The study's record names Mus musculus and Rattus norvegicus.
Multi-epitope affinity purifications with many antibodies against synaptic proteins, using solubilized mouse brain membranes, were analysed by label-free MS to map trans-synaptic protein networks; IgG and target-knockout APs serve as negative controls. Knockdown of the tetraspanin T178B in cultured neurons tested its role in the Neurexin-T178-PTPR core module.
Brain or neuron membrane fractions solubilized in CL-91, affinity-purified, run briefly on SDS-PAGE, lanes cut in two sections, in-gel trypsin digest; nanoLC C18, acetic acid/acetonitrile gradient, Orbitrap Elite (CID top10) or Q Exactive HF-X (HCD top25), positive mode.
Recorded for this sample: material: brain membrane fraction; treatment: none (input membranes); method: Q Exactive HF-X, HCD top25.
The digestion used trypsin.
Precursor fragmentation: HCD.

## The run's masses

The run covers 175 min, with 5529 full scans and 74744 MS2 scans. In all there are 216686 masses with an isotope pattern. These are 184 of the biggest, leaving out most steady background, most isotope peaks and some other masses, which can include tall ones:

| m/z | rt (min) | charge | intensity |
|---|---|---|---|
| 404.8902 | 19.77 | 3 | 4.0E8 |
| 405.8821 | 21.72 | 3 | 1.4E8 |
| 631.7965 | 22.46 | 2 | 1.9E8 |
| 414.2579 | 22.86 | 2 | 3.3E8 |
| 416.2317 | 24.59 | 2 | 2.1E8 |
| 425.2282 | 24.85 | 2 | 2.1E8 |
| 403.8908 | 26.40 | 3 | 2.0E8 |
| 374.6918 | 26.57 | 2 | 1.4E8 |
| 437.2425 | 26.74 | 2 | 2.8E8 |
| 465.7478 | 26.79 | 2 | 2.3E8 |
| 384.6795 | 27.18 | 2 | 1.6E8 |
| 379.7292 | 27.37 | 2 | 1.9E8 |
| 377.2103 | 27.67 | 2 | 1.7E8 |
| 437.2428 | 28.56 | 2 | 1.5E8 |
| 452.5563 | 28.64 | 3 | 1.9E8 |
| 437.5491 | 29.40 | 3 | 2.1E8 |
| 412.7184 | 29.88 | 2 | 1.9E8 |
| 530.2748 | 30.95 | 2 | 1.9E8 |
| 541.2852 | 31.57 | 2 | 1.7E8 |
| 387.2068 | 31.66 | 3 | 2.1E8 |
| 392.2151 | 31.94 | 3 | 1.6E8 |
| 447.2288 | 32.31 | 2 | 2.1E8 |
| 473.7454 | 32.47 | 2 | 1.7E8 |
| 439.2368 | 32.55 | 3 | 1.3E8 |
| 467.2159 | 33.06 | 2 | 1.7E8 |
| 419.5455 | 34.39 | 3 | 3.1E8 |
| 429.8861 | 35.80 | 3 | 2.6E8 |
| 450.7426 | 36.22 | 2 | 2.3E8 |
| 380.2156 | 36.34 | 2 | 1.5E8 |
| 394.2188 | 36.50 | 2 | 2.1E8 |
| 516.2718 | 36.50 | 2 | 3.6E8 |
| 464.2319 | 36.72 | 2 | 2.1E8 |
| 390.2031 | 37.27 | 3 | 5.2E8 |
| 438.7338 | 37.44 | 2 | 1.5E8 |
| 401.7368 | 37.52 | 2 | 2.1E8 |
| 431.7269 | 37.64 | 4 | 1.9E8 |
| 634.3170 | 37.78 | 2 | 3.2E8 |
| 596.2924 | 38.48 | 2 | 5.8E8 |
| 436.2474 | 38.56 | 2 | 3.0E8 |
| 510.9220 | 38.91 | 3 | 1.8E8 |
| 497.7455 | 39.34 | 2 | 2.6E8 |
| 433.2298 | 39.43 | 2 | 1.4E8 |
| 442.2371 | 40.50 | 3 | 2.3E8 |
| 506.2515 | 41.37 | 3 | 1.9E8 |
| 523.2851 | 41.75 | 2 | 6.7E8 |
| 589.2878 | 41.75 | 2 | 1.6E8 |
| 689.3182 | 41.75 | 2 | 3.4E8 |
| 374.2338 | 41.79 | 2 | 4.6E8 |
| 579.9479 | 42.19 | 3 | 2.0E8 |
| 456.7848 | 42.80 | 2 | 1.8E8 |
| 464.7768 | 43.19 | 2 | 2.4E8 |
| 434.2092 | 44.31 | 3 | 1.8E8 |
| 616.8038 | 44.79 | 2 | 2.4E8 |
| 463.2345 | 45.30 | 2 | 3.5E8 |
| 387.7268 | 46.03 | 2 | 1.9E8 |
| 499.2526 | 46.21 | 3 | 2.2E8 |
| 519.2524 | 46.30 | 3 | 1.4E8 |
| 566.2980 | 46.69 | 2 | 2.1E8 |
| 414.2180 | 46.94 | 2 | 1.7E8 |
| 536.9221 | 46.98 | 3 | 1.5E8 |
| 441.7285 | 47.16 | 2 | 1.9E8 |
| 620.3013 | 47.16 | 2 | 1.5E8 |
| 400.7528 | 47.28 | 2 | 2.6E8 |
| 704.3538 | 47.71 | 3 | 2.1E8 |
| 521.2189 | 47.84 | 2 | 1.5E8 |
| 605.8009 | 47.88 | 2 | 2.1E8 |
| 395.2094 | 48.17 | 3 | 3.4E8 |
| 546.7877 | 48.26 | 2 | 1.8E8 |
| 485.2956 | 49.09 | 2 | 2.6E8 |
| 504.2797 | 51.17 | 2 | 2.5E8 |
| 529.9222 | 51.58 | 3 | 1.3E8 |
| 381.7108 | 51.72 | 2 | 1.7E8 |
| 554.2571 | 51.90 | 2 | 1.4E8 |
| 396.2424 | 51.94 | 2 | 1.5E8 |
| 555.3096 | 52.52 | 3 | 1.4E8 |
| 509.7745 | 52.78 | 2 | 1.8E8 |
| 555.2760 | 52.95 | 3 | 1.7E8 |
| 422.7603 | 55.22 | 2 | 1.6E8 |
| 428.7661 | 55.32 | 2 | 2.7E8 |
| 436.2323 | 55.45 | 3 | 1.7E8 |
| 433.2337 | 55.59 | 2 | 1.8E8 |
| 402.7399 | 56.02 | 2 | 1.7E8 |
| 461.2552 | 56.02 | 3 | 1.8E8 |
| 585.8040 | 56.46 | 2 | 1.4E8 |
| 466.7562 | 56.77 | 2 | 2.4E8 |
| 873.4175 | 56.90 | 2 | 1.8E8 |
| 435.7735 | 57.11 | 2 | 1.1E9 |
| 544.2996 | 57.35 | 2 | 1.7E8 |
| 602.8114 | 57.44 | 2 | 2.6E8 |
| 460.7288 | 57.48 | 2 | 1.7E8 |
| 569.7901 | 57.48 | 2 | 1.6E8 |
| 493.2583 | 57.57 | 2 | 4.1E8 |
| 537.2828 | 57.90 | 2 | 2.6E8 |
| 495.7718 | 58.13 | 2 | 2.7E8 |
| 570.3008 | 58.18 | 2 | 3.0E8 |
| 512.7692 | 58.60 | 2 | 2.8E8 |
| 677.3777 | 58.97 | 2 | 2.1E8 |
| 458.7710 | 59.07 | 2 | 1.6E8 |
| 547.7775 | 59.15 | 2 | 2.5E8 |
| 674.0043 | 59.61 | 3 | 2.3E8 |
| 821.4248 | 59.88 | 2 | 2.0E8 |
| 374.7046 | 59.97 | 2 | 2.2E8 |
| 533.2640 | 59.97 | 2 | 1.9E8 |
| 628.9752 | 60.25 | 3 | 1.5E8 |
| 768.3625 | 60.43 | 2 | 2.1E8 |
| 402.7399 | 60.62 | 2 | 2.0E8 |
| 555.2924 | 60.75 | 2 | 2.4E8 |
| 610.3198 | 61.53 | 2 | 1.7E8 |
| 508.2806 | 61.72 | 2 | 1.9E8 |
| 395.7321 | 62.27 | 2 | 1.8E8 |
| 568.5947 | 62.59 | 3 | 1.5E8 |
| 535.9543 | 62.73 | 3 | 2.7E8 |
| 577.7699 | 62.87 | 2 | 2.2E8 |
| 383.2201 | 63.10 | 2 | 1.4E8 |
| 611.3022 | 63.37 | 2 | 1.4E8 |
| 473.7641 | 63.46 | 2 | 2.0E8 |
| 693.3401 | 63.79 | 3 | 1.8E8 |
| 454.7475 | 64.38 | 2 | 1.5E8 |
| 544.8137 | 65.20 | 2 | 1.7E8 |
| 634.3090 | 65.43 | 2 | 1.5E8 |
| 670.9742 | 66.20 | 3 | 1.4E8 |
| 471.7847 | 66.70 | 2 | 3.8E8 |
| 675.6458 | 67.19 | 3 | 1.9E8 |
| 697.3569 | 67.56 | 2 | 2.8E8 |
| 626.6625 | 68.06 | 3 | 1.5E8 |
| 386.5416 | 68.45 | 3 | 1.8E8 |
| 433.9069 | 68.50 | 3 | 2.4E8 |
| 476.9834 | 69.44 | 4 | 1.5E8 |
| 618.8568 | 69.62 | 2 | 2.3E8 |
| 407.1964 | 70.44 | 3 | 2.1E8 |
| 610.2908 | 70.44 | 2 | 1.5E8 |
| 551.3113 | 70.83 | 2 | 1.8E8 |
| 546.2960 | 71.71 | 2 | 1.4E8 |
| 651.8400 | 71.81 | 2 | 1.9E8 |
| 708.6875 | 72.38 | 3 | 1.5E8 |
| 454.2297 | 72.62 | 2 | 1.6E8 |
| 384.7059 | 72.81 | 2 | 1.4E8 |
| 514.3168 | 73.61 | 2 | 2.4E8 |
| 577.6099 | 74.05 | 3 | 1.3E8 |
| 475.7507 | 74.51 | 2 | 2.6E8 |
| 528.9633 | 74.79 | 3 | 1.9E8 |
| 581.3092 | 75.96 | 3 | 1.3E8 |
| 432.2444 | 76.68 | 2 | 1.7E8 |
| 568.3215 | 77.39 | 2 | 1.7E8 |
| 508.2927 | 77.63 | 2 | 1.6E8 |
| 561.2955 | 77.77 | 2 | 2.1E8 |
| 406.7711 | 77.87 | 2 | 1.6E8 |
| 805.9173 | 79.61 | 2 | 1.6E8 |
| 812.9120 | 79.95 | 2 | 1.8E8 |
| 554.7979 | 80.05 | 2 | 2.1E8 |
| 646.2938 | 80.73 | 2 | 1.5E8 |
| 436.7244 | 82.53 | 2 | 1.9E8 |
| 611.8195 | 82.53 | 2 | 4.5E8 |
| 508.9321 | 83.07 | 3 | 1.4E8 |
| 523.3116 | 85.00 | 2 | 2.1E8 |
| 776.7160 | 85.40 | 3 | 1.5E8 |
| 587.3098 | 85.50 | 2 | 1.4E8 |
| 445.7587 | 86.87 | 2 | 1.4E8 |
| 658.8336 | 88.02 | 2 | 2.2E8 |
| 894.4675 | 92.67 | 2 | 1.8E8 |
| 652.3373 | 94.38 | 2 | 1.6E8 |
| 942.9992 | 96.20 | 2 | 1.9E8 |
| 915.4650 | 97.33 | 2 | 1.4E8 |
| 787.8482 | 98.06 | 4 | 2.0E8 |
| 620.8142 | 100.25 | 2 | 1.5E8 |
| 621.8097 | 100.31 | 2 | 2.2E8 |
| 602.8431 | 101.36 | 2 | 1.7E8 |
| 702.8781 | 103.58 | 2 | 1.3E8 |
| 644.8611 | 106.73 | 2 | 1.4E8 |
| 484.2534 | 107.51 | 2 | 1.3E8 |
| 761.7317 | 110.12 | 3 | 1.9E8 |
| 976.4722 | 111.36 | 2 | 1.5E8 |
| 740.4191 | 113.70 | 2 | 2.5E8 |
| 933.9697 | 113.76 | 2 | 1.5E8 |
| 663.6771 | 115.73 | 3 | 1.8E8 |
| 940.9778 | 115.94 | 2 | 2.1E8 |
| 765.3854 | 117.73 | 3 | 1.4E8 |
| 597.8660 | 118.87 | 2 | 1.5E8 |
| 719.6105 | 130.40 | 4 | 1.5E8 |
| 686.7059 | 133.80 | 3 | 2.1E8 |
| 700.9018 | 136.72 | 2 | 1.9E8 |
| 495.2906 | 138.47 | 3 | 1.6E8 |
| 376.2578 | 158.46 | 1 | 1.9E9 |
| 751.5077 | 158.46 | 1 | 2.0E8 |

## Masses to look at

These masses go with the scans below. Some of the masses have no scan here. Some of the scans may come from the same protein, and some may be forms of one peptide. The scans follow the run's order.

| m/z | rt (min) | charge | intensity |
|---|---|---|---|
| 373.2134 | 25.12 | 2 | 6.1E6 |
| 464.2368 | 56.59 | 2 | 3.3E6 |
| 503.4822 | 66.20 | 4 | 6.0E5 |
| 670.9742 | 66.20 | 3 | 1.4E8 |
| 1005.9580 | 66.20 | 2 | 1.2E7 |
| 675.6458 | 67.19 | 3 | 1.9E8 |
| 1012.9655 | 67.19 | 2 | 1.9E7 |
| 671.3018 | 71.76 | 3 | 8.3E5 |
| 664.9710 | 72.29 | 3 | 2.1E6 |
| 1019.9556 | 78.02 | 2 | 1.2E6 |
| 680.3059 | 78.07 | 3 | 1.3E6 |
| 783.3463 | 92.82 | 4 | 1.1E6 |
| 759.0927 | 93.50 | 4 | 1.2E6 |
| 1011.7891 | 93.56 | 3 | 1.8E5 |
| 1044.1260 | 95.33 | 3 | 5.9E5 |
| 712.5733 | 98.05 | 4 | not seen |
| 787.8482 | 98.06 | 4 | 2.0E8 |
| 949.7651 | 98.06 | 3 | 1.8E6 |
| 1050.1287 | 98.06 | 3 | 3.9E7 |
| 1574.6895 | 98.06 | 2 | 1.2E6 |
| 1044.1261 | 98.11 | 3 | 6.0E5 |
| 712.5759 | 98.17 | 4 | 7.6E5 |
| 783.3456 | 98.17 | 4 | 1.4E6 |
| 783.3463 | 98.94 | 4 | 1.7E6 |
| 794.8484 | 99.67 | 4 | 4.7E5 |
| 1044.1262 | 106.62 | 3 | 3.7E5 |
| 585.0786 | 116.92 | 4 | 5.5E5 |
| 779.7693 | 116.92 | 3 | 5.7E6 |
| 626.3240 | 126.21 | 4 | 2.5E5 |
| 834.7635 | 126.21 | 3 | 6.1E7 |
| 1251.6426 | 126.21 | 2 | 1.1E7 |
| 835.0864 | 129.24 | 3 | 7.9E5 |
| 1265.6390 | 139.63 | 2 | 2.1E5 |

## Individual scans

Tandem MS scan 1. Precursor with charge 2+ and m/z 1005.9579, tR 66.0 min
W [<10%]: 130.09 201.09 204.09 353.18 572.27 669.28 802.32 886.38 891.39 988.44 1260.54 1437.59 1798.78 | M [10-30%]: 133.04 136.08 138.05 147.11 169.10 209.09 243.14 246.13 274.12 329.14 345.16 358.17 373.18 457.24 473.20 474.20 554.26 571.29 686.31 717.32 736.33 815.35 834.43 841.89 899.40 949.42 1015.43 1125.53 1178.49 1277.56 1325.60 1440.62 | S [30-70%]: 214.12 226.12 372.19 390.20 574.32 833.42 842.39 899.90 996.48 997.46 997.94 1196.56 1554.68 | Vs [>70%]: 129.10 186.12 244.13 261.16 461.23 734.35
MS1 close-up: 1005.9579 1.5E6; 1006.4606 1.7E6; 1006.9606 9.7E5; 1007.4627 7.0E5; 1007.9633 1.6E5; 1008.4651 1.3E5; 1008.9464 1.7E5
Top hit: NVDKNDEAEYVC(cam)IAENK
Chance of being right: 99%
Interpreted peaks: 129.10 = y1-H2O; 130.09 = y1-NH3; 133.04 = imm(C(cam)); 136.08 = imm(Y); 147.11 = y1; 186.12 = a2; 201.09 = EA internal; 214.12 = b2; 243.14 = y2-H2O; 244.13 = y2-NH3; 246.13 = C(cam)I-CO internal; 261.16 = y2; 274.12 = C(cam)I internal; 329.14 = b3; 345.16 = C(cam)IA internal; 358.17 = DKN internal; 372.19 = y3-H2O; 373.18 = y3-H2O isotope; 390.20 = y3; 457.24 = b4; 461.23 = y4; 473.20 = DKND internal; 474.20 = C(cam)IAE internal; 554.26 = b5-NH3; 571.29 = b5; 574.32 = y5; 669.28 = b6-NH3; 686.31 = b6; 717.32 = y6-NH3; 734.35 = y6; 815.35 = b7; 833.42 = y7; 834.43 = y7 isotope; 841.89 = y14 2+; 842.39 = y14 2+ isotope; 886.38 = b8; 899.40 = y15 2+; 899.90 = y15 2+ isotope; 996.48 = y8; 1015.43 = b9; 1125.53 = y9; 1178.49 = b10; 1196.56 = y10; 1260.54 = b11-NH3; 1277.56 = b11; 1325.60 = y11; 1437.59 = b12; 1440.62 = y12; 1554.68 = y13

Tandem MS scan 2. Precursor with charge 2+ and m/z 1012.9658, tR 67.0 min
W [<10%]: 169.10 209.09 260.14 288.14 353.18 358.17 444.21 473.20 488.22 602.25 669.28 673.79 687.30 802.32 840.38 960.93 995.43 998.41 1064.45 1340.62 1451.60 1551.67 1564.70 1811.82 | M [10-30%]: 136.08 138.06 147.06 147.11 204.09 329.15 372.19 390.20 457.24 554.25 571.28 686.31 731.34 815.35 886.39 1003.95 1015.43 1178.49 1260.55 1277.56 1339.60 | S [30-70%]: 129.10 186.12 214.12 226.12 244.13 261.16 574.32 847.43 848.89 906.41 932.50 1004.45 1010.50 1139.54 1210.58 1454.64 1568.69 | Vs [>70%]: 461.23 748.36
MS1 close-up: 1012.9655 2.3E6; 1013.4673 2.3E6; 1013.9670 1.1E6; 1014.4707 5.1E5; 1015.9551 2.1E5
Relative to scan 1, the neutral mass is about 14.02 Da heavier. The peaks in common include that scan's b9, b10, b11, y1, y2, y3, y4 and y5. Shifted by that mass: scan 1's b12 to 1451.60, y6 to 748.36, y7 to 847.43, y8 to 1010.50, y9 to 1139.54.
Top hit: NVDKNDEAEYVC(pam)IAENK
Chance of being right: 90%
Interpreted peaks: 129.10 = y1-H2O; 136.08 = imm(Y); 147.11 = y1; 186.12 = a2; 214.12 = b2; 244.13 = y2-NH3; 260.14 = C(pam)I-CO internal; 261.16 = y2; 288.14 = C(pam)I internal; 329.15 = b3; 358.17 = DKN internal; 372.19 = y3-H2O; 390.20 = y3; 444.21 = y4-NH3; 457.24 = b4; 461.23 = y4; 473.20 = DKND internal; 488.22 = C(pam)IAE internal; 554.25 = b5-NH3; 571.28 = b5; 574.32 = y5; 669.28 = b6-NH3; 686.31 = b6; 731.34 = y6-NH3; 748.36 = y6; 815.35 = b7; 840.38 = y14-NH3 2+; 847.43 = y7; 848.89 = y14 2+; 886.39 = b8; 906.41 = y15 2+; 998.41 = b9-NH3; 1003.95 = precursor-H2O 2+; 1004.45 = precursor-NH3 2+; 1010.50 = y8; 1015.43 = b9; 1139.54 = y9; 1178.49 = b10; 1210.58 = y10; 1260.55 = b11-NH3; 1277.56 = b11; 1339.60 = y11; 1340.62 = y11 isotope; 1451.60 = b12; 1454.64 = y12; 1551.67 = y13-NH3; 1564.70 = b13; 1568.69 = y13; 1811.82 = y15

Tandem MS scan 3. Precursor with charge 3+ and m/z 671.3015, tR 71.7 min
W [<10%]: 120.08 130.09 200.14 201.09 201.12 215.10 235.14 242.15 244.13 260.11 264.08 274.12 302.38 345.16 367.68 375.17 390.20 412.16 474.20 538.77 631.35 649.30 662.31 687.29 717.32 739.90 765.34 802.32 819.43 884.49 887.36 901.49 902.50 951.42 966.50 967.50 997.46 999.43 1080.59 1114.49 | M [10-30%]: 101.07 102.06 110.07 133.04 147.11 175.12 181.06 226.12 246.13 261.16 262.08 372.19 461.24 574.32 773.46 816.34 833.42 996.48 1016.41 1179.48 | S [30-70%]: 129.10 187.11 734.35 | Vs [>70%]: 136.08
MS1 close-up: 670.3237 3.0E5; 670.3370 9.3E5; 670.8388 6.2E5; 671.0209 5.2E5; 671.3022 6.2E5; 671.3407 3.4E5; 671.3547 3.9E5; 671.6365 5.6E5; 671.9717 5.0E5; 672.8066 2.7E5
Relative to scan 1, this peptide measures about 0.98 Da heavier. Shared peaks include scan 1's y1, y2, y3, y4, y5, y6, y7 and y8. Moved by the same mass: scan 1's b2 to 215.10, b6 to 687.29, b7 to 816.34, b8 to 887.36, b9 to 1016.41.
Top hit: N(deam)VDKNDEAEYVC(cam)IAENK
Chance of being right: 95%
Interpreted peaks: 102.06 = imm(E); 129.10 = y1-H2O; 130.09 = y1-NH3; 133.04 = imm(C(cam)); 136.08 = imm(Y); 147.11 = y1; 187.11 = a2; 201.09 = EA internal; 215.10 = b2; 244.13 = y2-NH3; 246.13 = C(cam)I-CO internal; 260.11 = VC(cam) internal; 261.16 = y2; 274.12 = C(cam)I internal; 345.16 = C(cam)IA internal; 367.68 = y6 2+; 372.19 = y3-H2O; 390.20 = y3; 461.24 = y4; 474.20 = C(cam)IAE internal; 574.32 = y5; 687.29 = b6; 717.32 = y6-NH3; 734.35 = y6; 816.34 = b7; 833.42 = y7; 887.36 = b8; 996.48 = y8; 1016.41 = b9; 1179.48 = b10

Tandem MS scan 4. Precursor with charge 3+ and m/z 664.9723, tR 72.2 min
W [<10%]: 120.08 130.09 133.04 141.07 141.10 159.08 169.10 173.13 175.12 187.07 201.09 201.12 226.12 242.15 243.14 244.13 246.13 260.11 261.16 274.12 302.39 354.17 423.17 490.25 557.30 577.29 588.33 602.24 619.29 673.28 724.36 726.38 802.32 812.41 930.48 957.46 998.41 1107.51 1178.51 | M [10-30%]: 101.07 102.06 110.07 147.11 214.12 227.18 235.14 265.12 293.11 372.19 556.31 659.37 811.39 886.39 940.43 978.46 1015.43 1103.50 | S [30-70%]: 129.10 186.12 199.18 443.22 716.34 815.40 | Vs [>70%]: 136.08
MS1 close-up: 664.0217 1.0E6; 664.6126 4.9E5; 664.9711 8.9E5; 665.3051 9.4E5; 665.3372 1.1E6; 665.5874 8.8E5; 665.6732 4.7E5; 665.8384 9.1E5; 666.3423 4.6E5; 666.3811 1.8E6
Against scan 1, the neutral mass is about 18.01 Da lighter. Recurring here: that scan's b2, b8, b9, y1 and y2. Shifted by that mass: scan 1's y3 to 372.19, y4 to 443.22, y5 to 556.31, y6 to 716.34, y7 to 815.40.
Top hit: NVDKNDEAEYVC(cam)IAE(-h2o)NK
Chance of being right: 90%
Interpreted peaks: 102.06 = imm(E); 129.10 = y1-H2O; 130.09 = y1-NH3; 133.04 = imm(C(cam)); 136.08 = imm(Y); 147.11 = y1; 186.12 = a2; 201.09 = EA internal; 214.12 = b2; 243.14 = y2-H2O; 244.13 = y2-NH3; 246.13 = C(cam)I-CO internal; 260.11 = VC(cam) internal; 261.16 = y2; 265.12 = EY-CO internal; 274.12 = C(cam)I internal; 293.11 = EY internal; 354.17 = y3-H2O; 372.19 = y3; 423.17 = YVC(cam) internal; 443.22 = y4; 556.31 = y5; 557.30 = y5 isotope; 716.34 = y6; 815.40 = y7; 886.39 = b8; 978.46 = y8; 998.41 = b9-NH3; 1015.43 = b9; 1107.51 = y9

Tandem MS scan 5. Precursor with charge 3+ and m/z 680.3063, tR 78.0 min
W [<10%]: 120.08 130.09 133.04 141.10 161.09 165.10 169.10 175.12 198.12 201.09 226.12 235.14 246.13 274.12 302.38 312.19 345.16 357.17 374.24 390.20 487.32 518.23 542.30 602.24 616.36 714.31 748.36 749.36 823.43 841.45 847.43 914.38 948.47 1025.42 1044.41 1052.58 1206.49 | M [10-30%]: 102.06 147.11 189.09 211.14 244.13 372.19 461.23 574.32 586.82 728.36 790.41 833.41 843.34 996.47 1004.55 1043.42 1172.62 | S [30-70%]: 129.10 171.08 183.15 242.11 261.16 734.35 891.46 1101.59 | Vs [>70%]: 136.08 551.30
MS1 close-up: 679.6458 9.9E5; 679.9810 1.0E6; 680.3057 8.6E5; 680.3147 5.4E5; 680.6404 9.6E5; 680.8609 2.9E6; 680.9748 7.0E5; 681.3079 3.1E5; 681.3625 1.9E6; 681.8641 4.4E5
Relative to scan 1, the neutral mass is about 28.00 Da heavier. Recurring here: scan 1's y1, y2, y3, y4, y5, y6, y7 and y8. Shifted by that mass: scan 1's b2 to 242.11, b6 to 714.31, b7 to 843.34, b8 to 914.38, b9 to 1043.42.
Top hit: (fo)-NVDKNDEAEYVC(cam)IAENK
Chance of being right: 85%
Interpreted peaks: 102.06 = imm(E); 129.10 = y1-H2O; 130.09 = y1-NH3; 133.04 = imm(C(cam)); 136.08 = imm(Y); 147.11 = y1; 242.11 = b2; 244.13 = y2-NH3; 261.16 = y2; 345.16 = C(cam)IA internal; 372.19 = y3-H2O; 390.20 = y3; 461.23 = y4; 574.32 = y5; 714.31 = b6; 734.35 = y6; 833.41 = y7; 843.34 = b7; 914.38 = b8; 996.47 = y8; 1025.42 = b9-H2O; 1043.42 = b9; 1044.41 = b9 isotope; 1206.49 = b10

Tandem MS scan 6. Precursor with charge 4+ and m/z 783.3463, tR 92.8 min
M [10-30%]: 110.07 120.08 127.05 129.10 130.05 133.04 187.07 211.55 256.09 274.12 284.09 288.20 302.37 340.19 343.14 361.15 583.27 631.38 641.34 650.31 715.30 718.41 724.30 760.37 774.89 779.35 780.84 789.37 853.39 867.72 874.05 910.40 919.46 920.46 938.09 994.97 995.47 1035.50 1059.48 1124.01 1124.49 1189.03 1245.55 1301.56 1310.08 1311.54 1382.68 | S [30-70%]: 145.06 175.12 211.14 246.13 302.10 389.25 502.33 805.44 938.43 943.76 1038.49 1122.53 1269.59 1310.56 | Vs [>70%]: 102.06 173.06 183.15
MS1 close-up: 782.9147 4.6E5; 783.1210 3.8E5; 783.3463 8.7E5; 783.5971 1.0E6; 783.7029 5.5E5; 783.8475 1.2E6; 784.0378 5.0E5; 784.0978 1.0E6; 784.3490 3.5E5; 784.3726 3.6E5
Top hit: DGEPIENEEED(-h2o)DEKHIFSDDSSELTIR
Chance of being right: 30%
Also possible: DGEPIENEEEDD(-h2o)EKHIFSDDSSELTIR (prob. 30%); DGEPIENEEEDDE(-h2o)KHIFSDDSSELTIR (prob. 20%)
Interpreted peaks for the first candidate: 102.06 = imm(E); 110.07 = imm(H); 120.08 = imm(F); 145.06 = a2; 173.06 = b2; 175.12 = y1; 183.15 = PI-CO internal; 187.07 = GE internal; 211.14 = PI internal; 284.09 = b3-H2O; 288.20 = y2; 302.10 = b3; 340.19 = EPI internal; 389.25 = y3; 502.33 = y4; 583.27 = PIENE internal; 631.38 = y5; 718.41 = y6; 760.37 = y13 2+; 805.44 = y7; 920.46 = y8; 943.76 = y24 3+; 994.97 = y17 2+; 995.47 = y17 2+ isotope; 1035.50 = y9; 1059.48 = y18 2+; 1122.53 = y10; 1124.01 = y19 2+; 1245.55 = y21 2+; 1269.59 = y11; 1301.56 = y22-NH3 2+; 1310.08 = y22 2+; 1310.56 = y22 2+ isotope; 1382.68 = y12

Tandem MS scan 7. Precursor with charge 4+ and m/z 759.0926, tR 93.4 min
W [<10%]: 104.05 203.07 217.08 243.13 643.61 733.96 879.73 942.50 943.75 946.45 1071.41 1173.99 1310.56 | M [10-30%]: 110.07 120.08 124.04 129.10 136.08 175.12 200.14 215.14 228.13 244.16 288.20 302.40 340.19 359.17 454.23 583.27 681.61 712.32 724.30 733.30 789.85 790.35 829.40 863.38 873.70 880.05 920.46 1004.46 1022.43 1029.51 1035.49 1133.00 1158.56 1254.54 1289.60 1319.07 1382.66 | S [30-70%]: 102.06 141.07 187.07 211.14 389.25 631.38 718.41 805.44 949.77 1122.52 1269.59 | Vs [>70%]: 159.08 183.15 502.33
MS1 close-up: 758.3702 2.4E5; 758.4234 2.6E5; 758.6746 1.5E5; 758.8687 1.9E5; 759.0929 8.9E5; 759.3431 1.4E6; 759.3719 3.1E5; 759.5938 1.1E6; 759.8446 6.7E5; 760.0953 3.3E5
Top hit: GEPIENEEEDDEKHIFSDDSSELTIR
Chance of being right: 99%
Interpreted peaks: 102.06 = imm(E); 110.07 = imm(H); 120.08 = imm(F); 159.08 = a2; 175.12 = y1; 183.15 = PI-CO internal; 187.07 = b2; 203.07 = SD internal; 211.14 = PI internal; 215.14 = LT internal; 217.08 = SE internal; 243.13 = IE internal; 288.20 = y2; 340.19 = EPI internal; 389.25 = y3; 454.23 = PIEN internal; 502.33 = y4; 583.27 = PIENE internal; 631.38 = y5; 712.32 = PIENEE internal; 718.41 = y6; 805.44 = y7; 879.73 = y22 3+; 880.05 = y22 3+ isotope; 920.46 = y8; 946.45 = y16 2+; 949.77 = y24 3+; 1035.49 = y9; 1122.52 = y10; 1133.00 = y19 2+; 1254.54 = y21 2+; 1269.59 = y11; 1310.56 = y22-NH3 2+; 1319.07 = y22 2+; 1382.66 = y12

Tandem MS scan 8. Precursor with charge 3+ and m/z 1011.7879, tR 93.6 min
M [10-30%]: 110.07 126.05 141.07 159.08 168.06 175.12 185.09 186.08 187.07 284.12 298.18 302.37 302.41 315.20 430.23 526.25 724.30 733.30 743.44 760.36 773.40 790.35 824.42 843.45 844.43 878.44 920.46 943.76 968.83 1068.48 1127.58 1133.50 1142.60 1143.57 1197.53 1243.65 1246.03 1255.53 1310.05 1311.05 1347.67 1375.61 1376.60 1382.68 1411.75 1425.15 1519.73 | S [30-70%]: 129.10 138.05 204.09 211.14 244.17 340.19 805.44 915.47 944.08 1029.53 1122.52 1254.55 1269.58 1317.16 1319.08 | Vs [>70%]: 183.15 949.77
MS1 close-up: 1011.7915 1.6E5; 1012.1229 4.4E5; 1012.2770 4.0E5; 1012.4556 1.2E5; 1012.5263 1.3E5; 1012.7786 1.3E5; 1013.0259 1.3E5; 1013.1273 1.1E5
The same neutral mass as scan 7, at another charge and at about the same time. The peaks in common include scan 7's y7, y8, y10, y11, y12, y21 2+, y22 2+ and y24 3+.
Top hit: GEPIENEEEDDEKHIFSDDSSELTIR
Chance of being right: 99%
Interpreted peaks: 110.07 = imm(H); 159.08 = a2; 175.12 = y1; 187.07 = b2; 284.12 = b3; 340.19 = EPI internal; 526.25 = b5; 760.36 = y13 2+; 805.44 = y7; 824.42 = y14 2+; 920.46 = y8; 949.77 = y24 3+; 1068.48 = y18 2+; 1122.52 = y10; 1197.53 = y20 2+; 1246.03 = y21-NH3 2+; 1254.55 = y21 2+; 1269.58 = y11; 1310.05 = y22-H2O 2+; 1319.08 = y22 2+; 1375.61 = y23 2+; 1382.68 = y12; 1519.73 = y13

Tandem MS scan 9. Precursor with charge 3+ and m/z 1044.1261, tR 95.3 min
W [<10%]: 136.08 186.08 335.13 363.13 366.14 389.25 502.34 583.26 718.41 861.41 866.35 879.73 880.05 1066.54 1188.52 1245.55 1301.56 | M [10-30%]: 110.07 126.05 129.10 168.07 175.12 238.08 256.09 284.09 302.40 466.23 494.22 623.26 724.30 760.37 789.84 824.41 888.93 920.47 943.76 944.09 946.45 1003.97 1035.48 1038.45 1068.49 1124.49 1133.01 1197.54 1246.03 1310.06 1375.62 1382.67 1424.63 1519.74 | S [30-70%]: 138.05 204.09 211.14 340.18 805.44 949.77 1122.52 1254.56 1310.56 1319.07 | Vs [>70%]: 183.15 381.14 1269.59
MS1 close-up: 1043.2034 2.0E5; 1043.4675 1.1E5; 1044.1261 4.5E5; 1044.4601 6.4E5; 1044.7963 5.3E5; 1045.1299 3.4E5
Against scan 8, this peptide measures about 97.01 Da heavier. The peaks in common include scan 8's y13 2+, y14 2+, y18 2+, y20 2+, y21 2+, y22 2+, y23 2+ and y24 3+. Moved by the same mass: that scan's b2 to 284.09 (b3 here), b3 to 381.14 (b4 here), b5 to 623.26 (b6 here).
Top hit: D(-h2o)GEPIENEEEDDEKHIFSDDSSELTIR
Chance of being right: 50%
Also possible: DGE(-h2o)PIENEEEDDEKHIFSDDSSELTIR (prob. 35%)
Interpreted peaks for the first candidate: 110.07 = imm(H); 175.12 = y1; 183.15 = PI-CO internal; 211.14 = PI internal; 256.09 = a3; 284.09 = b3; 340.18 = EPI internal; 363.13 = b4-H2O; 381.14 = b4; 389.25 = y3; 466.23 = a5; 494.22 = b5; 502.34 = y4; 583.26 = PIENE internal; 623.26 = b6; 718.41 = y6; 760.37 = y13 2+; 805.44 = y7; 824.41 = y14 2+; 866.35 = b8; 888.93 = y15 2+; 920.47 = y8; 946.45 = y16 2+; 949.77 = y24 3+; 1003.97 = y17 2+; 1035.48 = y9; 1038.45 = precursor-NH3 3+; 1068.49 = y18 2+; 1122.52 = y10; 1124.49 = y19-NH3 2+; 1133.01 = y19 2+; 1188.52 = y20-H2O 2+; 1197.54 = y20 2+; 1245.55 = y21-H2O 2+; 1246.03 = y21-NH3 2+; 1254.56 = y21 2+; 1269.59 = y11; 1310.06 = y22-H2O 2+; 1310.56 = y22-NH3 2+; 1319.07 = y22 2+; 1375.62 = y23 2+; 1382.67 = y12; 1519.74 = y13

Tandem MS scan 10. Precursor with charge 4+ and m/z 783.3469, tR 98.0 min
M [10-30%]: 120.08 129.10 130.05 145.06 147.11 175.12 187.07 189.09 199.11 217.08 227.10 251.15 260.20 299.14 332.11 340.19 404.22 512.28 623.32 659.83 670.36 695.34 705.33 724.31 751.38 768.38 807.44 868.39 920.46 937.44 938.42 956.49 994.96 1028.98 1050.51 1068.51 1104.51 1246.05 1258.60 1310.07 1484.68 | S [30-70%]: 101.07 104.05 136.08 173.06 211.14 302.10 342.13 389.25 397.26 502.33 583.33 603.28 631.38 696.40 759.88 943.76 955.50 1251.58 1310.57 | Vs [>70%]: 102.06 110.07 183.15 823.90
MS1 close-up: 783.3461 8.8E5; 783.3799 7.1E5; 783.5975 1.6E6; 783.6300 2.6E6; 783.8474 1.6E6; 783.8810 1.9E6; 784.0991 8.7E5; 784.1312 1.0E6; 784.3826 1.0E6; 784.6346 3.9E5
Top hit: DGEPIENEEEDDEKHIFS(-h2o)DDSSELTIR
Chance of being right: 40%
Also possible: DGEPIENEEEDDEKHIFSD(-h2o)DSSELTIR (prob. 35%)
Interpreted peaks for the first candidate: 102.06 = imm(E); 110.07 = imm(H); 120.08 = imm(F); 145.06 = a2; 173.06 = b2; 175.12 = y1; 302.10 = b3; 340.19 = EPI internal; 389.25 = y3; 502.33 = y4; 631.38 = y5; 920.46 = y8; 937.44 = y16 2+; 943.76 = y24 3+; 994.96 = y17 2+; 1104.51 = y10; 1251.58 = y11; 1310.07 = y22 2+; 1310.57 = y22 2+ isotope; 1484.68 = y13-NH3

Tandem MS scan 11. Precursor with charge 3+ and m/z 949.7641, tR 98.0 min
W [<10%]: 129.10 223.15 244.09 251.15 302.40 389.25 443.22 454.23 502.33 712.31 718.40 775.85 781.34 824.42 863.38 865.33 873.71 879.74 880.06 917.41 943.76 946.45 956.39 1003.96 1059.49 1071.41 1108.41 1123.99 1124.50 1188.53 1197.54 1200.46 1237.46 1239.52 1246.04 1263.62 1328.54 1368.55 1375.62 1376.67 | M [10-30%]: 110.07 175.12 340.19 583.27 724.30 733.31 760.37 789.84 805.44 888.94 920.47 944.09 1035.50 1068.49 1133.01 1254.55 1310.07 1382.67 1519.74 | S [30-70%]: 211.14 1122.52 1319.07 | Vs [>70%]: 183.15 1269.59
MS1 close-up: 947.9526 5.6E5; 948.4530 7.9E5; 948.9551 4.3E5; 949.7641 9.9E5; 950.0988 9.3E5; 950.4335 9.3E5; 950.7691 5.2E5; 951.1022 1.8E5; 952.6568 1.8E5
Compared with scan 7, the neutral mass is about 186.07 Da lighter. Shared peaks include that scan's y9, y10, y11, y12, y16 2+, y19 2+, y21 2+ and y22 2+.
Top hit: PIENEEEDDEKHIFSDDSSELTIR
Chance of being right: 99%
Interpreted peaks: 110.07 = imm(H); 175.12 = y1; 183.15 = a2; 211.14 = b2; 223.15 = HI-CO internal; 244.09 = EN internal; 251.15 = HI internal; 340.19 = b3; 389.25 = y3; 454.23 = b4; 502.33 = y4; 583.27 = b5; 712.31 = b6; 718.40 = y6; 724.30 = b12-H2O 2+; 733.31 = b12 2+; 760.37 = y13 2+; 781.34 = b13-NH3 2+; 789.84 = b13 2+; 805.44 = y7; 824.42 = y14 2+; 863.38 = b14 2+; 888.94 = y15 2+; 917.41 = y23 3+; 920.47 = y8; 943.76 = precursor-H2O 3+; 944.09 = precursor-NH3 3+; 946.45 = y16 2+; 956.39 = b8; 1003.96 = y17 2+; 1035.50 = y9; 1059.49 = y18-H2O 2+; 1068.49 = y18 2+; 1071.41 = b9; 1122.52 = y10; 1124.50 = y19-NH3 2+; 1133.01 = y19 2+; 1188.53 = y20-H2O 2+; 1197.54 = y20 2+; 1200.46 = b10; 1246.04 = y21-NH3 2+; 1254.55 = y21 2+; 1269.59 = y11; 1310.07 = y22-H2O 2+; 1319.07 = y22 2+; 1328.54 = b11; 1375.62 = y23 2+; 1382.67 = y12; 1519.74 = y13

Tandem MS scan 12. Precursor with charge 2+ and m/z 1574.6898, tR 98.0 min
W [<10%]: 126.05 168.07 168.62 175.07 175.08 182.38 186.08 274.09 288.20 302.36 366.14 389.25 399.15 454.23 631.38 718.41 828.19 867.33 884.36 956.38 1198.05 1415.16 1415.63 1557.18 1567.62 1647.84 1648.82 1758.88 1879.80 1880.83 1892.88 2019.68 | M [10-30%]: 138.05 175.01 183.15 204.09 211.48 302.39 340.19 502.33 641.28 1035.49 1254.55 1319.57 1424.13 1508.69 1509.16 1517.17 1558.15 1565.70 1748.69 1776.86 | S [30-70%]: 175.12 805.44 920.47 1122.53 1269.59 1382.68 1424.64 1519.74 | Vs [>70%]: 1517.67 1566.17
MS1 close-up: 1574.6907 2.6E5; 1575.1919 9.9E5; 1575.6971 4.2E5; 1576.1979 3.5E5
Relative to scan 8, the neutral mass is about 115.02 Da heavier. Recurring here: scan 8's y1, y7, y8, y10, y11, y12, y13 and y21 2+. Shifted by that mass: scan 8's b3 to 399.15 (b4 here), b5 to 641.28 (b6 here).
Top hit: DGEPIENEEEDDEKHIFSDDSSELTIR
Chance of being right: 99%
Interpreted peaks: 175.07 = SS internal; 175.12 = y1; 288.20 = y2; 340.19 = EPI internal; 389.25 = y3; 399.15 = b4; 454.23 = PIEN internal; 502.33 = y4; 631.38 = y5; 641.28 = b6; 718.41 = y6; 805.44 = y7; 867.33 = b8-NH3; 884.36 = b8; 920.47 = y8; 1035.49 = y9; 1122.53 = y10; 1254.55 = y21 2+; 1269.59 = y11; 1382.68 = y12; 1415.63 = y24-NH3 2+; 1424.13 = y24 2+; 1424.64 = y24 2+ isotope; 1517.17 = y26 2+; 1519.74 = y13; 1565.70 = precursor-H2O 2+; 1566.17 = precursor-NH3 2+; 1647.84 = y14; 1648.82 = y14 isotope; 1748.69 = b15-H2O; 1758.88 = y15-H2O; 1776.86 = y15; 1879.80 = b16

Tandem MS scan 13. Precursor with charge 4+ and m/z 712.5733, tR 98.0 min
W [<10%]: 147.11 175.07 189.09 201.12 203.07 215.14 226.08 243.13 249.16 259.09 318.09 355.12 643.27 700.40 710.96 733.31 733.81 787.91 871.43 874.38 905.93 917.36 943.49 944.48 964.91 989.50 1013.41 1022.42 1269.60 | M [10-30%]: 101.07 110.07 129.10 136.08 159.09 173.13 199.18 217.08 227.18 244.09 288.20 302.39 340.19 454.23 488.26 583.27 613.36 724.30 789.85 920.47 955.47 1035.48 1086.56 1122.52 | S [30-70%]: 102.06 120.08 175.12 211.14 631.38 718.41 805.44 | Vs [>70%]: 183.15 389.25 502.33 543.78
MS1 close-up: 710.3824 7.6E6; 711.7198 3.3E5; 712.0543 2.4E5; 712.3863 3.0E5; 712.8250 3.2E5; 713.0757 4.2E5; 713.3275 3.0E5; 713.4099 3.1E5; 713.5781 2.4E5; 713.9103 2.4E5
Same neutral mass as scan 11, in a different charge state and at about the same time. Shared peaks include that scan's y1, y3, y4, y6, y7, y8, y10 and y11.
Top hit: PIENEEEDDEKHIFSDDSSELTIR
Chance of being right: 99%
Interpreted peaks: 102.06 = imm(E); 110.07 = imm(H); 120.08 = imm(F); 175.07 = SS internal; 175.12 = y1; 183.15 = a2; 189.09 = SE-CO internal; 203.07 = SD internal; 211.14 = b2; 215.14 = LT internal; 217.08 = SE internal; 226.08 = EN-H2O internal; 243.13 = IE internal; 244.09 = EN internal; 259.09 = EE internal; 288.20 = y2; 318.09 = SDD internal; 340.19 = b3; 389.25 = y3; 454.23 = b4; 502.33 = y4; 583.27 = b5; 613.36 = y5-H2O; 631.38 = y5; 643.27 = b16 3+; 700.40 = y6-H2O; 718.41 = y6; 724.30 = b12-H2O 2+; 733.31 = b12 2+; 733.81 = b12 2+ isotope; 789.85 = b13 2+; 805.44 = y7; 920.47 = y8; 1013.41 = b17-NH3 2+; 1122.52 = y10; 1269.60 = y11

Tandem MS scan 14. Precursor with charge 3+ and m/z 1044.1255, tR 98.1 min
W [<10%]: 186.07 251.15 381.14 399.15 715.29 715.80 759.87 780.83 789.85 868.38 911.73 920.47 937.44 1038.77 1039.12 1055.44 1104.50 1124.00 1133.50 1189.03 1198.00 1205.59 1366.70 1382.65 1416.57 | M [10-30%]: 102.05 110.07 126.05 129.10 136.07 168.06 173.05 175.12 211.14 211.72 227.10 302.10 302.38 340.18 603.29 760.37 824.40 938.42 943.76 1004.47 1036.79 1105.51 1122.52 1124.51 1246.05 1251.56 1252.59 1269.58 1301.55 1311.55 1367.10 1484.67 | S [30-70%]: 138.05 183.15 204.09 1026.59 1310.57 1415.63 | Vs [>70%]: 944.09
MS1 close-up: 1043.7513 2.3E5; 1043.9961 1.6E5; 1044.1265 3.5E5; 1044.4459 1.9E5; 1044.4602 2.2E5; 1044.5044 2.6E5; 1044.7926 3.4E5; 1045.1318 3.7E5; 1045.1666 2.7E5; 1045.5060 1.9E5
Top hit: DGEPIENEEEDD(-h2o)EKHIFSDDSSELTIR
Chance of being right: 20%
Also possible: DGEPIENEEEDDE(-h2o)KHIFSDDSSELTIR (prob. 15%)
Interpreted peaks for the first candidate: 102.05 = imm(E); 110.07 = imm(H); 173.05 = b2; 175.12 = y1; 302.10 = b3; 340.18 = EPI internal; 381.14 = b4-H2O; 399.15 = b4; 760.37 = y13 2+; 920.47 = y8; 937.44 = y16 2+; 943.76 = y24 3+; 1104.50 = y10-H2O; 1122.52 = y10; 1124.00 = y19 2+; 1124.51 = y19 2+ isotope; 1251.56 = y11-H2O; 1269.58 = y11; 1301.55 = y22-NH3 2+

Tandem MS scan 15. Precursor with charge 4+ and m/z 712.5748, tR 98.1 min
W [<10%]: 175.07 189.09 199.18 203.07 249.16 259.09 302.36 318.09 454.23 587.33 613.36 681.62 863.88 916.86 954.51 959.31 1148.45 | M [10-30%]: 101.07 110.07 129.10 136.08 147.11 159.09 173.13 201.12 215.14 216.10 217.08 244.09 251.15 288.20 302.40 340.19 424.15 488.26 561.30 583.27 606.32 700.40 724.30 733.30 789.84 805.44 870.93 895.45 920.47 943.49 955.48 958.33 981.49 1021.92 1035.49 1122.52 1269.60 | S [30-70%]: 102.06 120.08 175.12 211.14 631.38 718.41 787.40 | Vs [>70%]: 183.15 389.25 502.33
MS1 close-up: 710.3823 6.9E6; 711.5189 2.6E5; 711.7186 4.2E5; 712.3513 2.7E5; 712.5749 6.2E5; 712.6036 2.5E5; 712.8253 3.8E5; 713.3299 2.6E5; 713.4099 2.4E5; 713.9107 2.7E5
Same neutral mass as scan 11, at another charge and at about the same time. The peaks in common include scan 11's y3, y4, y6, y7, y8, y9, y10 and y11.
Top hit: PIENEEEDDEKHIFSDDSSELTIR
Chance of being right: 99%
Interpreted peaks: 102.06 = imm(E); 110.07 = imm(H); 120.08 = imm(F); 175.07 = SS internal; 175.12 = y1; 183.15 = a2; 189.09 = SE-CO internal; 203.07 = SD internal; 211.14 = b2; 215.14 = LT internal; 216.10 = EN-CO internal; 217.08 = SE internal; 244.09 = EN internal; 251.15 = HI internal; 259.09 = EE internal; 288.20 = y2; 318.09 = SDD internal; 340.19 = b3; 389.25 = y3; 454.23 = b4; 502.33 = y4; 583.27 = b5; 613.36 = y5-H2O; 631.38 = y5; 681.62 = b17 3+; 700.40 = y6-H2O; 718.41 = y6; 724.30 = b12-H2O 2+; 733.30 = b12 2+; 789.84 = b13 2+; 805.44 = y7; 920.47 = y8; 1021.92 = b17 2+; 1035.49 = y9; 1122.52 = y10; 1269.60 = y11

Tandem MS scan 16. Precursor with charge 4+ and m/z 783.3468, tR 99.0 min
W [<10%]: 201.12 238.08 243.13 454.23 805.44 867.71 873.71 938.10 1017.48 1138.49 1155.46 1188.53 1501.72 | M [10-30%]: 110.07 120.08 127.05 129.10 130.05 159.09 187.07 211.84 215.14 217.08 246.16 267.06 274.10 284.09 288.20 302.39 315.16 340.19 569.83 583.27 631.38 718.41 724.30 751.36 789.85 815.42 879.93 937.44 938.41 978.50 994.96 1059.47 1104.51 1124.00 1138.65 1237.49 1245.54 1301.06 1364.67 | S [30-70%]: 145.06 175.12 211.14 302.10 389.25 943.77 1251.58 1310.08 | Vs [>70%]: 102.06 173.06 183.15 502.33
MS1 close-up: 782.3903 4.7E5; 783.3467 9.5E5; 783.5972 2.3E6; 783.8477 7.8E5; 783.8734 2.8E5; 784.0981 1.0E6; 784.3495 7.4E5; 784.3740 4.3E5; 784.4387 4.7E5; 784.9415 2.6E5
Top hit: DGEPIENEEEDDEKHIFSD(-h2o)DSSELTIR
Chance of being right: 40%
Also possible: DGEPIENEEEDDEKHIFSDD(-h2o)SSELTIR (prob. 35%); DGEPIENEEEDDEKHIFS(-h2o)DDSSELTIR (prob. 10%)
Interpreted peaks for the first candidate: 102.06 = imm(E); 110.07 = imm(H); 120.08 = imm(F); 145.06 = a2; 173.06 = b2; 175.12 = y1; 183.15 = PI-CO internal; 187.07 = GE internal; 211.14 = PI internal; 215.14 = LT internal; 217.08 = SE internal; 243.13 = IE internal; 274.10 = a3; 284.09 = b3-H2O; 288.20 = y2; 302.10 = b3; 340.19 = EPI internal; 389.25 = y3; 454.23 = PIEN internal; 502.33 = y4; 583.27 = PIENE internal; 631.38 = y5; 718.41 = y6; 751.36 = y13 2+; 805.44 = y7; 815.42 = y14 2+; 873.71 = y22 3+; 879.93 = y15 2+; 937.44 = y16 2+; 943.77 = y24 3+; 994.96 = y17 2+; 1017.48 = y9; 1059.47 = y18 2+; 1104.51 = y10; 1124.00 = y19 2+; 1188.53 = y20 2+; 1245.54 = y21 2+; 1251.58 = y11; 1301.06 = y22-H2O 2+; 1310.08 = y22 2+; 1364.67 = y12; 1501.72 = y13

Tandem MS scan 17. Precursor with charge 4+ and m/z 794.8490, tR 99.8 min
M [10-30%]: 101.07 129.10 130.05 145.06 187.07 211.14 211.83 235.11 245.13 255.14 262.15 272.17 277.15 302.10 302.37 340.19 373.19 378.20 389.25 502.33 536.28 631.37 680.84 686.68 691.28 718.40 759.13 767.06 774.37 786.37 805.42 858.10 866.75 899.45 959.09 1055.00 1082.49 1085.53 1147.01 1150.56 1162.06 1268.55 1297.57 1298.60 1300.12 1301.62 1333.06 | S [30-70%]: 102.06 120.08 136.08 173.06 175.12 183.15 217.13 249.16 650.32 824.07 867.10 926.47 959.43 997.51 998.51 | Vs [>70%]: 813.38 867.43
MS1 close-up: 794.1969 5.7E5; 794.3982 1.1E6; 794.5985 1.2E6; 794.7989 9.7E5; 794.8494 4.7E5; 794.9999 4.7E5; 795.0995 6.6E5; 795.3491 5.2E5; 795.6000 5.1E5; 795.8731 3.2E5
Compared with scan 12, this peptide measures about 28.00 Da heavier. The peaks in common include scan 12's y1, y3, y4, y5, y6 and y7. Moved by the same mass, divided by the ion's charge: scan 12's y11 to 1297.57, y21 2+ to 1268.55.
Top hit: DGEPIENEEEDDEKHIFS(fo)DDSSELTIR
Chance of being right: 75%
Also possible: DGEPIENEEEDDEKHIFSDDS(fo)SELTIR (prob. 10%)
Interpreted peaks for the first candidate: 102.06 = imm(E); 120.08 = imm(F); 145.06 = a2; 173.06 = b2; 175.12 = y1; 302.10 = b3; 340.19 = EPI internal; 389.25 = y3; 502.33 = y4; 631.37 = y5; 718.40 = y6; 774.37 = y13 2+; 805.42 = y7; 959.09 = y24 3+; 959.43 = y24 3+ isotope; 1082.49 = y18 2+; 1147.01 = y19 2+; 1268.55 = y21 2+; 1297.57 = y11; 1298.60 = y11 isotope; 1333.06 = y22 2+

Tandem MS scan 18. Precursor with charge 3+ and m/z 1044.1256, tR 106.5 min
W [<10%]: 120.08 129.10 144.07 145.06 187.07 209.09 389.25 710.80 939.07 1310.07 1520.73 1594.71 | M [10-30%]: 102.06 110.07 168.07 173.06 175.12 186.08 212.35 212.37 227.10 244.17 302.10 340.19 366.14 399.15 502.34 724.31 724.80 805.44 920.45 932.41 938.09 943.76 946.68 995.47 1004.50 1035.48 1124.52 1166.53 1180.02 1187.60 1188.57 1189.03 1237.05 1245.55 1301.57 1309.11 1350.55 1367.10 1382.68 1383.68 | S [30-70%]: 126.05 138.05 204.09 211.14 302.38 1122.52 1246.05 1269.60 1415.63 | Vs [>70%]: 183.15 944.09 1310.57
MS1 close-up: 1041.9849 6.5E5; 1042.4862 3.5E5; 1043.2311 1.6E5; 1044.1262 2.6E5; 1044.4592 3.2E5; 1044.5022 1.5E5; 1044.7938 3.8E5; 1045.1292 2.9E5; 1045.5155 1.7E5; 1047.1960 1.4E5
Top hit: DGEPIENEEED(-h2o)DEKHIFSDDSSELTIR
Chance of being right: 20%
Also possible: DGEPIENEEEDD(-h2o)EKHIFSDDSSELTIR (prob. 20%); DGEPIENEEE(-h2o)DDEKHIFSDDSSELTIR (prob. 15%); DGEPIENEEEDDE(-h2o)KHIFSDDSSELTIR (prob. 15%)
Interpreted peaks for the first candidate: 102.06 = imm(E); 110.07 = imm(H); 120.08 = imm(F); 145.06 = a2; 173.06 = b2; 175.12 = y1; 302.10 = b3; 340.19 = EPI internal; 389.25 = y3; 399.15 = b4; 502.34 = y4; 805.44 = y7; 920.45 = y8; 943.76 = y24 3+; 1035.48 = y9; 1122.52 = y10; 1180.02 = y20-NH3 2+; 1237.05 = y21-NH3 2+; 1245.55 = y21 2+; 1269.60 = y11; 1301.57 = y22-NH3 2+; 1310.07 = y22 2+; 1382.68 = y12; 1383.68 = y12 isotope

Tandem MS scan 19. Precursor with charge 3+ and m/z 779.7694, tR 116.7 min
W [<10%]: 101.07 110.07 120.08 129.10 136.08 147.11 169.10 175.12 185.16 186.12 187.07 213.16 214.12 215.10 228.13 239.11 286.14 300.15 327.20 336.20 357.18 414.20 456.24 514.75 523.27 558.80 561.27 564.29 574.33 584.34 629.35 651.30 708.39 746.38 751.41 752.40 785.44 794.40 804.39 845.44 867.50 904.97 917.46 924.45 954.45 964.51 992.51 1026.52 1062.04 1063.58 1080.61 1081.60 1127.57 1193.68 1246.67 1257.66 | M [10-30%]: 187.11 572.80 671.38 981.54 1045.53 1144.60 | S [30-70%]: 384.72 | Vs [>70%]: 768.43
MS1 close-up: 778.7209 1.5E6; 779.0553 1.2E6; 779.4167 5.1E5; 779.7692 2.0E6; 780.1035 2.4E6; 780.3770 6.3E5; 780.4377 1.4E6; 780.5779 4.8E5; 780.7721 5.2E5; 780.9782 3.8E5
Top hit: GEINFKDIQVIVNVPPTVQAR
Chance of being right: 99%
Interpreted peaks: 101.07 = imm(Q); 120.08 = imm(F); 175.12 = y1; 185.16 = VI-CO internal; 186.12 = VN-CO internal; 187.07 = b2; 213.16 = VI internal; 214.12 = VN internal; 228.13 = IN internal; 300.15 = b3; 327.20 = IVN internal; 336.20 = y6 2+; 357.18 = EIN internal; 384.72 = y7 2+; 414.20 = b4; 456.24 = DIQV internal; 514.75 = b9-NH3 2+; 523.27 = b9 2+; 561.27 = b5; 564.29 = b10-NH3 2+; 572.80 = b10 2+; 574.33 = y5; 629.35 = b11 2+; 671.38 = y6; 751.41 = y7-NH3; 768.43 = y7; 785.44 = b14 2+; 804.39 = b7; 867.50 = y8; 917.46 = b8; 964.51 = y9-NH3; 981.54 = y9; 1045.53 = b9; 1063.58 = y10-NH3; 1080.61 = y10; 1081.60 = y10 isotope; 1127.57 = b10-NH3; 1144.60 = b10; 1193.68 = y11

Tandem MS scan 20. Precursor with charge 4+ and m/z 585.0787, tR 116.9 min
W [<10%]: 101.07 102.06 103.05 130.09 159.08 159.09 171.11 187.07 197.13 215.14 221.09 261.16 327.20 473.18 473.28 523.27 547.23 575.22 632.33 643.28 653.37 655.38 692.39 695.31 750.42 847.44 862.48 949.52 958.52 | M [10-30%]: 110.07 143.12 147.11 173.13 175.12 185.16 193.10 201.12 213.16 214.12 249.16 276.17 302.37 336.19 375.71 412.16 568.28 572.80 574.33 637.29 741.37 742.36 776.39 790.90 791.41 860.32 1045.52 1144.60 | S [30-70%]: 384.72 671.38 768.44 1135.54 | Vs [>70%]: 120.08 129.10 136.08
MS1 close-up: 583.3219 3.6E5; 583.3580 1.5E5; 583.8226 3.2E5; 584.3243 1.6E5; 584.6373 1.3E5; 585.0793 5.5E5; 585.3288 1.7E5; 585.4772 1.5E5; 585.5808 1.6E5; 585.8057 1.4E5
The same neutral mass as scan 19, at another charge and at about the same time. Recurring here: that scan's b10, b10 2+, y1, y5, y6, y6 2+, y7 and y7 2+.
Top hit: GEINFKDIQVIVNVPPTVQAR
Chance of being right: 90%
Interpreted peaks: 101.07 = imm(Q); 102.06 = imm(E); 120.08 = imm(F); 159.08 = a2; 175.12 = y1; 187.07 = b2; 327.20 = IVN internal; 336.19 = y6 2+; 375.71 = y7-H2O 2+; 384.72 = y7 2+; 473.28 = y4; 523.27 = b9 2+; 572.80 = b10 2+; 574.33 = y5; 653.37 = y6-H2O; 671.38 = y6; 750.42 = y7-H2O; 768.44 = y7; 1045.52 = b9; 1144.60 = b10

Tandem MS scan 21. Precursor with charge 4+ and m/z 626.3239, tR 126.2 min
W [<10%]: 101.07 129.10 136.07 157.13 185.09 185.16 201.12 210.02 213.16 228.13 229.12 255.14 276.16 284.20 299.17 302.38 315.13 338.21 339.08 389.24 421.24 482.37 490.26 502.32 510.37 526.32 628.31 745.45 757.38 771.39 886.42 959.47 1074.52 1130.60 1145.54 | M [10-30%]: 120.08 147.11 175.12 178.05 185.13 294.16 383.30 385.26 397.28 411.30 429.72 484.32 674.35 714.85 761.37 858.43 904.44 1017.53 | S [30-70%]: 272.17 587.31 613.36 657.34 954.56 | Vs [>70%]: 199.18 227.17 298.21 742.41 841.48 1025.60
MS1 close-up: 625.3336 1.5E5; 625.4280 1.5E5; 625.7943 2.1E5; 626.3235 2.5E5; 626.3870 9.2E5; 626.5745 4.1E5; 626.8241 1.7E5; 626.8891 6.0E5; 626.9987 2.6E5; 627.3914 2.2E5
Top hit: IGQESLEFILVQADTPSSPSIDR
Chance of being right: 99%
Interpreted peaks: 101.07 = imm(Q); 120.08 = imm(F); 175.12 = y1; 294.16 = y5 2+; 299.17 = b3; 315.13 = GQE internal; 429.72 = y8 2+; 490.26 = y4; 587.31 = y5; 674.35 = y6; 757.38 = b7; 761.37 = y7; 858.43 = y8; 886.42 = b8-H2O; 904.44 = b8; 959.47 = y9; 1017.53 = b9; 1130.60 = b10; 1145.54 = y11
Further peaks fit a co-eluting peptide: LLALVEEVLPR (2+, m/z 626.39): 227.17 = b2; 272.17 = y2; 298.21 = b3; 385.26 = y3; 411.30 = b4; 484.32 = y4; 510.37 = b5; 613.36 = y5; 742.41 = y6; 841.48 = y7; 954.56 = y8; 1025.60 = y9

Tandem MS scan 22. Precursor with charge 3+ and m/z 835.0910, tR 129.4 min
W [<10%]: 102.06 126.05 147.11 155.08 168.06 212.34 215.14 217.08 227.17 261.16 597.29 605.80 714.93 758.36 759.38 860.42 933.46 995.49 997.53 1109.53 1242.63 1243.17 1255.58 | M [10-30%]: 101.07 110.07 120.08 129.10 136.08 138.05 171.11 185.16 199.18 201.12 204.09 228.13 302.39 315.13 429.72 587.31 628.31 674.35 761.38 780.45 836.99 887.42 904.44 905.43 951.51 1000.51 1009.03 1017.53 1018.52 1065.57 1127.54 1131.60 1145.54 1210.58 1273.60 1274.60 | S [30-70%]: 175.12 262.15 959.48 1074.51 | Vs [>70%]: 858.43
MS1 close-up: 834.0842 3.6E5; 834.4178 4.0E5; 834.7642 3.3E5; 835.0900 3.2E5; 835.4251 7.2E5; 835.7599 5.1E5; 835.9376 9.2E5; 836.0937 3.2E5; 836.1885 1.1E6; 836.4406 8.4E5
Against scan 21, this peptide measures about 0.98 Da heavier. Recurring here: that scan's y1, y5, y6, y7, y8, y8 2+, y9 and y11. Moved by the same mass: that scan's b7 to 758.36, b8 to 905.43, b9 to 1018.52, b10 to 1131.60.
Top hit: IGQ(deam)ESLEFILVQADTPSSPSIDR
Chance of being right: 90%
Interpreted peaks: 101.07 = imm(Q); 102.06 = imm(E); 120.08 = imm(F); 171.11 = b2; 175.12 = y1; 199.18 = IL-CO internal; 201.12 = SL internal; 217.08 = ES internal; 227.17 = IL internal; 228.13 = VQ internal; 261.16 = FI internal; 315.13 = QAD internal; 429.72 = y8 2+; 587.31 = y5; 674.35 = y6; 758.36 = b7; 761.38 = y7; 858.43 = y8; 887.42 = b8-H2O; 905.43 = b8; 959.48 = y9; 1018.52 = b9; 1074.51 = y10; 1127.54 = y11-H2O; 1131.60 = b10; 1145.54 = y11; 1255.58 = y12-H2O; 1273.60 = y12; 1274.60 = y12 isotope

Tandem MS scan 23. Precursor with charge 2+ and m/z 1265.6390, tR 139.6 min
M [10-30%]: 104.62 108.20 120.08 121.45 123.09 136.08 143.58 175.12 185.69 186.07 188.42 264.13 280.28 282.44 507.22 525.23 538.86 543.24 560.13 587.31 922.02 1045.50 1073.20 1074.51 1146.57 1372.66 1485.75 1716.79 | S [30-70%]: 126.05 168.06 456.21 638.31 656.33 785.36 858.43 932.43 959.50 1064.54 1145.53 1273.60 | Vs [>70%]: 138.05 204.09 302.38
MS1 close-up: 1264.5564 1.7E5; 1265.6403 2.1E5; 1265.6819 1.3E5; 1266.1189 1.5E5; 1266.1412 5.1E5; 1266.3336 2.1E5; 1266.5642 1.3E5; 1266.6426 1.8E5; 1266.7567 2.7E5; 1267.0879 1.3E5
Against scan 21, this peptide measures about 28.00 Da heavier. Shared peaks include scan 21's y1, y5, y8 and y11. Moved by the same mass: that scan's b7 to 785.36, b8 to 932.43, b9 to 1045.50.
Top hit: (fo)-IGQESLEFILVQADTPSSPSIDR
Chance of being right: 90%
Interpreted peaks: 120.08 = imm(F); 175.12 = y1; 456.21 = b4; 525.23 = b5-H2O; 543.24 = b5; 587.31 = y5; 638.31 = b6-H2O; 656.33 = b6; 785.36 = b7; 858.43 = y8; 932.43 = b8; 1045.50 = b9; 1145.53 = y11; 1273.60 = y12; 1372.66 = y13; 1485.75 = y14

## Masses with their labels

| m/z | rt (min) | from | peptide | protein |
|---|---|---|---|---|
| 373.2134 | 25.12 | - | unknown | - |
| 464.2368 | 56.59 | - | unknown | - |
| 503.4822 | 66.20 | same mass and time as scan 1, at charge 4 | NVDKNDEAEYVC(cam)IAENK | Ncam1 |
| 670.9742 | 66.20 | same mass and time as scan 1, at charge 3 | NVDKNDEAEYVC(cam)IAENK | Ncam1 |
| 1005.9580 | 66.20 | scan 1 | NVDKNDEAEYVC(cam)IAENK | Ncam1 |
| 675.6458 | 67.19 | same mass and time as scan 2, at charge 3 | NVDKNDEAEYVC(pam)IAENK | Ncam1 |
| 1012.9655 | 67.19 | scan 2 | NVDKNDEAEYVC(pam)IAENK | Ncam1 |
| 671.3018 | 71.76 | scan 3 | N(deam)VDKNDEAEYVC(cam)IAENK | Ncam1 |
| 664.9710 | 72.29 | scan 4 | NVDKNDEAEYVC(cam)IAE(-h2o)NK | Ncam1 |
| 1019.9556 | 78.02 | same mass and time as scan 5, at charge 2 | (fo)-NVDKNDEAEYVC(cam)IAENK | Ncam1 |
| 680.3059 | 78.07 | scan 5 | (fo)-NVDKNDEAEYVC(cam)IAENK | Ncam1 |
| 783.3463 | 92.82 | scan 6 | DGEPIENEEED(-h2o)DEKHIFSDDSSELTIR (site uncertain) | Ncam1 |
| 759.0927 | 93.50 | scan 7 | GEPIENEEEDDEKHIFSDDSSELTIR | Ncam1 |
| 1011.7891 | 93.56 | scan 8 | GEPIENEEEDDEKHIFSDDSSELTIR | Ncam1 |
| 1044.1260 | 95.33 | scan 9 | D(-h2o)GEPIENEEEDDEKHIFSDDSSELTIR (site uncertain) | Ncam1 |
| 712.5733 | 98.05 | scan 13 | PIENEEEDDEKHIFSDDSSELTIR | Ncam1 |
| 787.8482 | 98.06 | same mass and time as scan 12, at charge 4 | DGEPIENEEEDDEKHIFSDDSSELTIR | Ncam1 |
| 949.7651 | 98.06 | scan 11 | PIENEEEDDEKHIFSDDSSELTIR | Ncam1 |
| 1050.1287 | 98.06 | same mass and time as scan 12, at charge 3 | DGEPIENEEEDDEKHIFSDDSSELTIR | Ncam1 |
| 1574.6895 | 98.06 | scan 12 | DGEPIENEEEDDEKHIFSDDSSELTIR | Ncam1 |
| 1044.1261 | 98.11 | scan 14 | DGEPIENEEEDD(-h2o)EKHIFSDDSSELTIR (only a guess) | Ncam1, if the peptide is right |
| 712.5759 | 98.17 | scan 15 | PIENEEEDDEKHIFSDDSSELTIR | Ncam1 |
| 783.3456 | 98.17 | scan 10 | DGEPIENEEEDDEKHIFS(-h2o)DDSSELTIR (only a guess) | Ncam1, if the peptide is right |
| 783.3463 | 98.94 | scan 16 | DGEPIENEEEDDEKHIFSD(-h2o)DSSELTIR (site uncertain) | Ncam1 |
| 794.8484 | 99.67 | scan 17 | DGEPIENEEEDDEKHIFS(fo)DDSSELTIR (site uncertain) | Ncam1 |
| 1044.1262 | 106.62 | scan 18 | DGEPIENEEED(-h2o)DEKHIFSDDSSELTIR (only a guess) | Ncam1, if the peptide is right |
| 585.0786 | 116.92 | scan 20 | GEINFKDIQVIVNVPPTVQAR | Ncam1 |
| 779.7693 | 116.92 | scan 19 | GEINFKDIQVIVNVPPTVQAR | Ncam1 |
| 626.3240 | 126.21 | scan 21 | IGQESLEFILVQADTPSSPSIDR | Ncam1 |
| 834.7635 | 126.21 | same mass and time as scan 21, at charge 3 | IGQESLEFILVQADTPSSPSIDR | Ncam1 |
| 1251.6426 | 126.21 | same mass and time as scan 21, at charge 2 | IGQESLEFILVQADTPSSPSIDR | Ncam1 |
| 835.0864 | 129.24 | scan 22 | IGQ(deam)ESLEFILVQADTPSSPSIDR | Ncam1 |
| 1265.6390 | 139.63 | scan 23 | (fo)-IGQESLEFILVQADTPSSPSIDR | Ncam1 |

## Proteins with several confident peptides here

- Scans 1, 2, 3, 4, 5, 6, 7, 8, 9, 11, 12, 13, 15, 16, 17, 19, 20, 21, 22 and 23: 6 peptides of Neural cell adhesion molecule 1 (Ncam1, P13595). These scans cover residues 197-217, 250-293 and 486-508 of its 1115 residues. Scans 10, 14 and 18 may belong here too.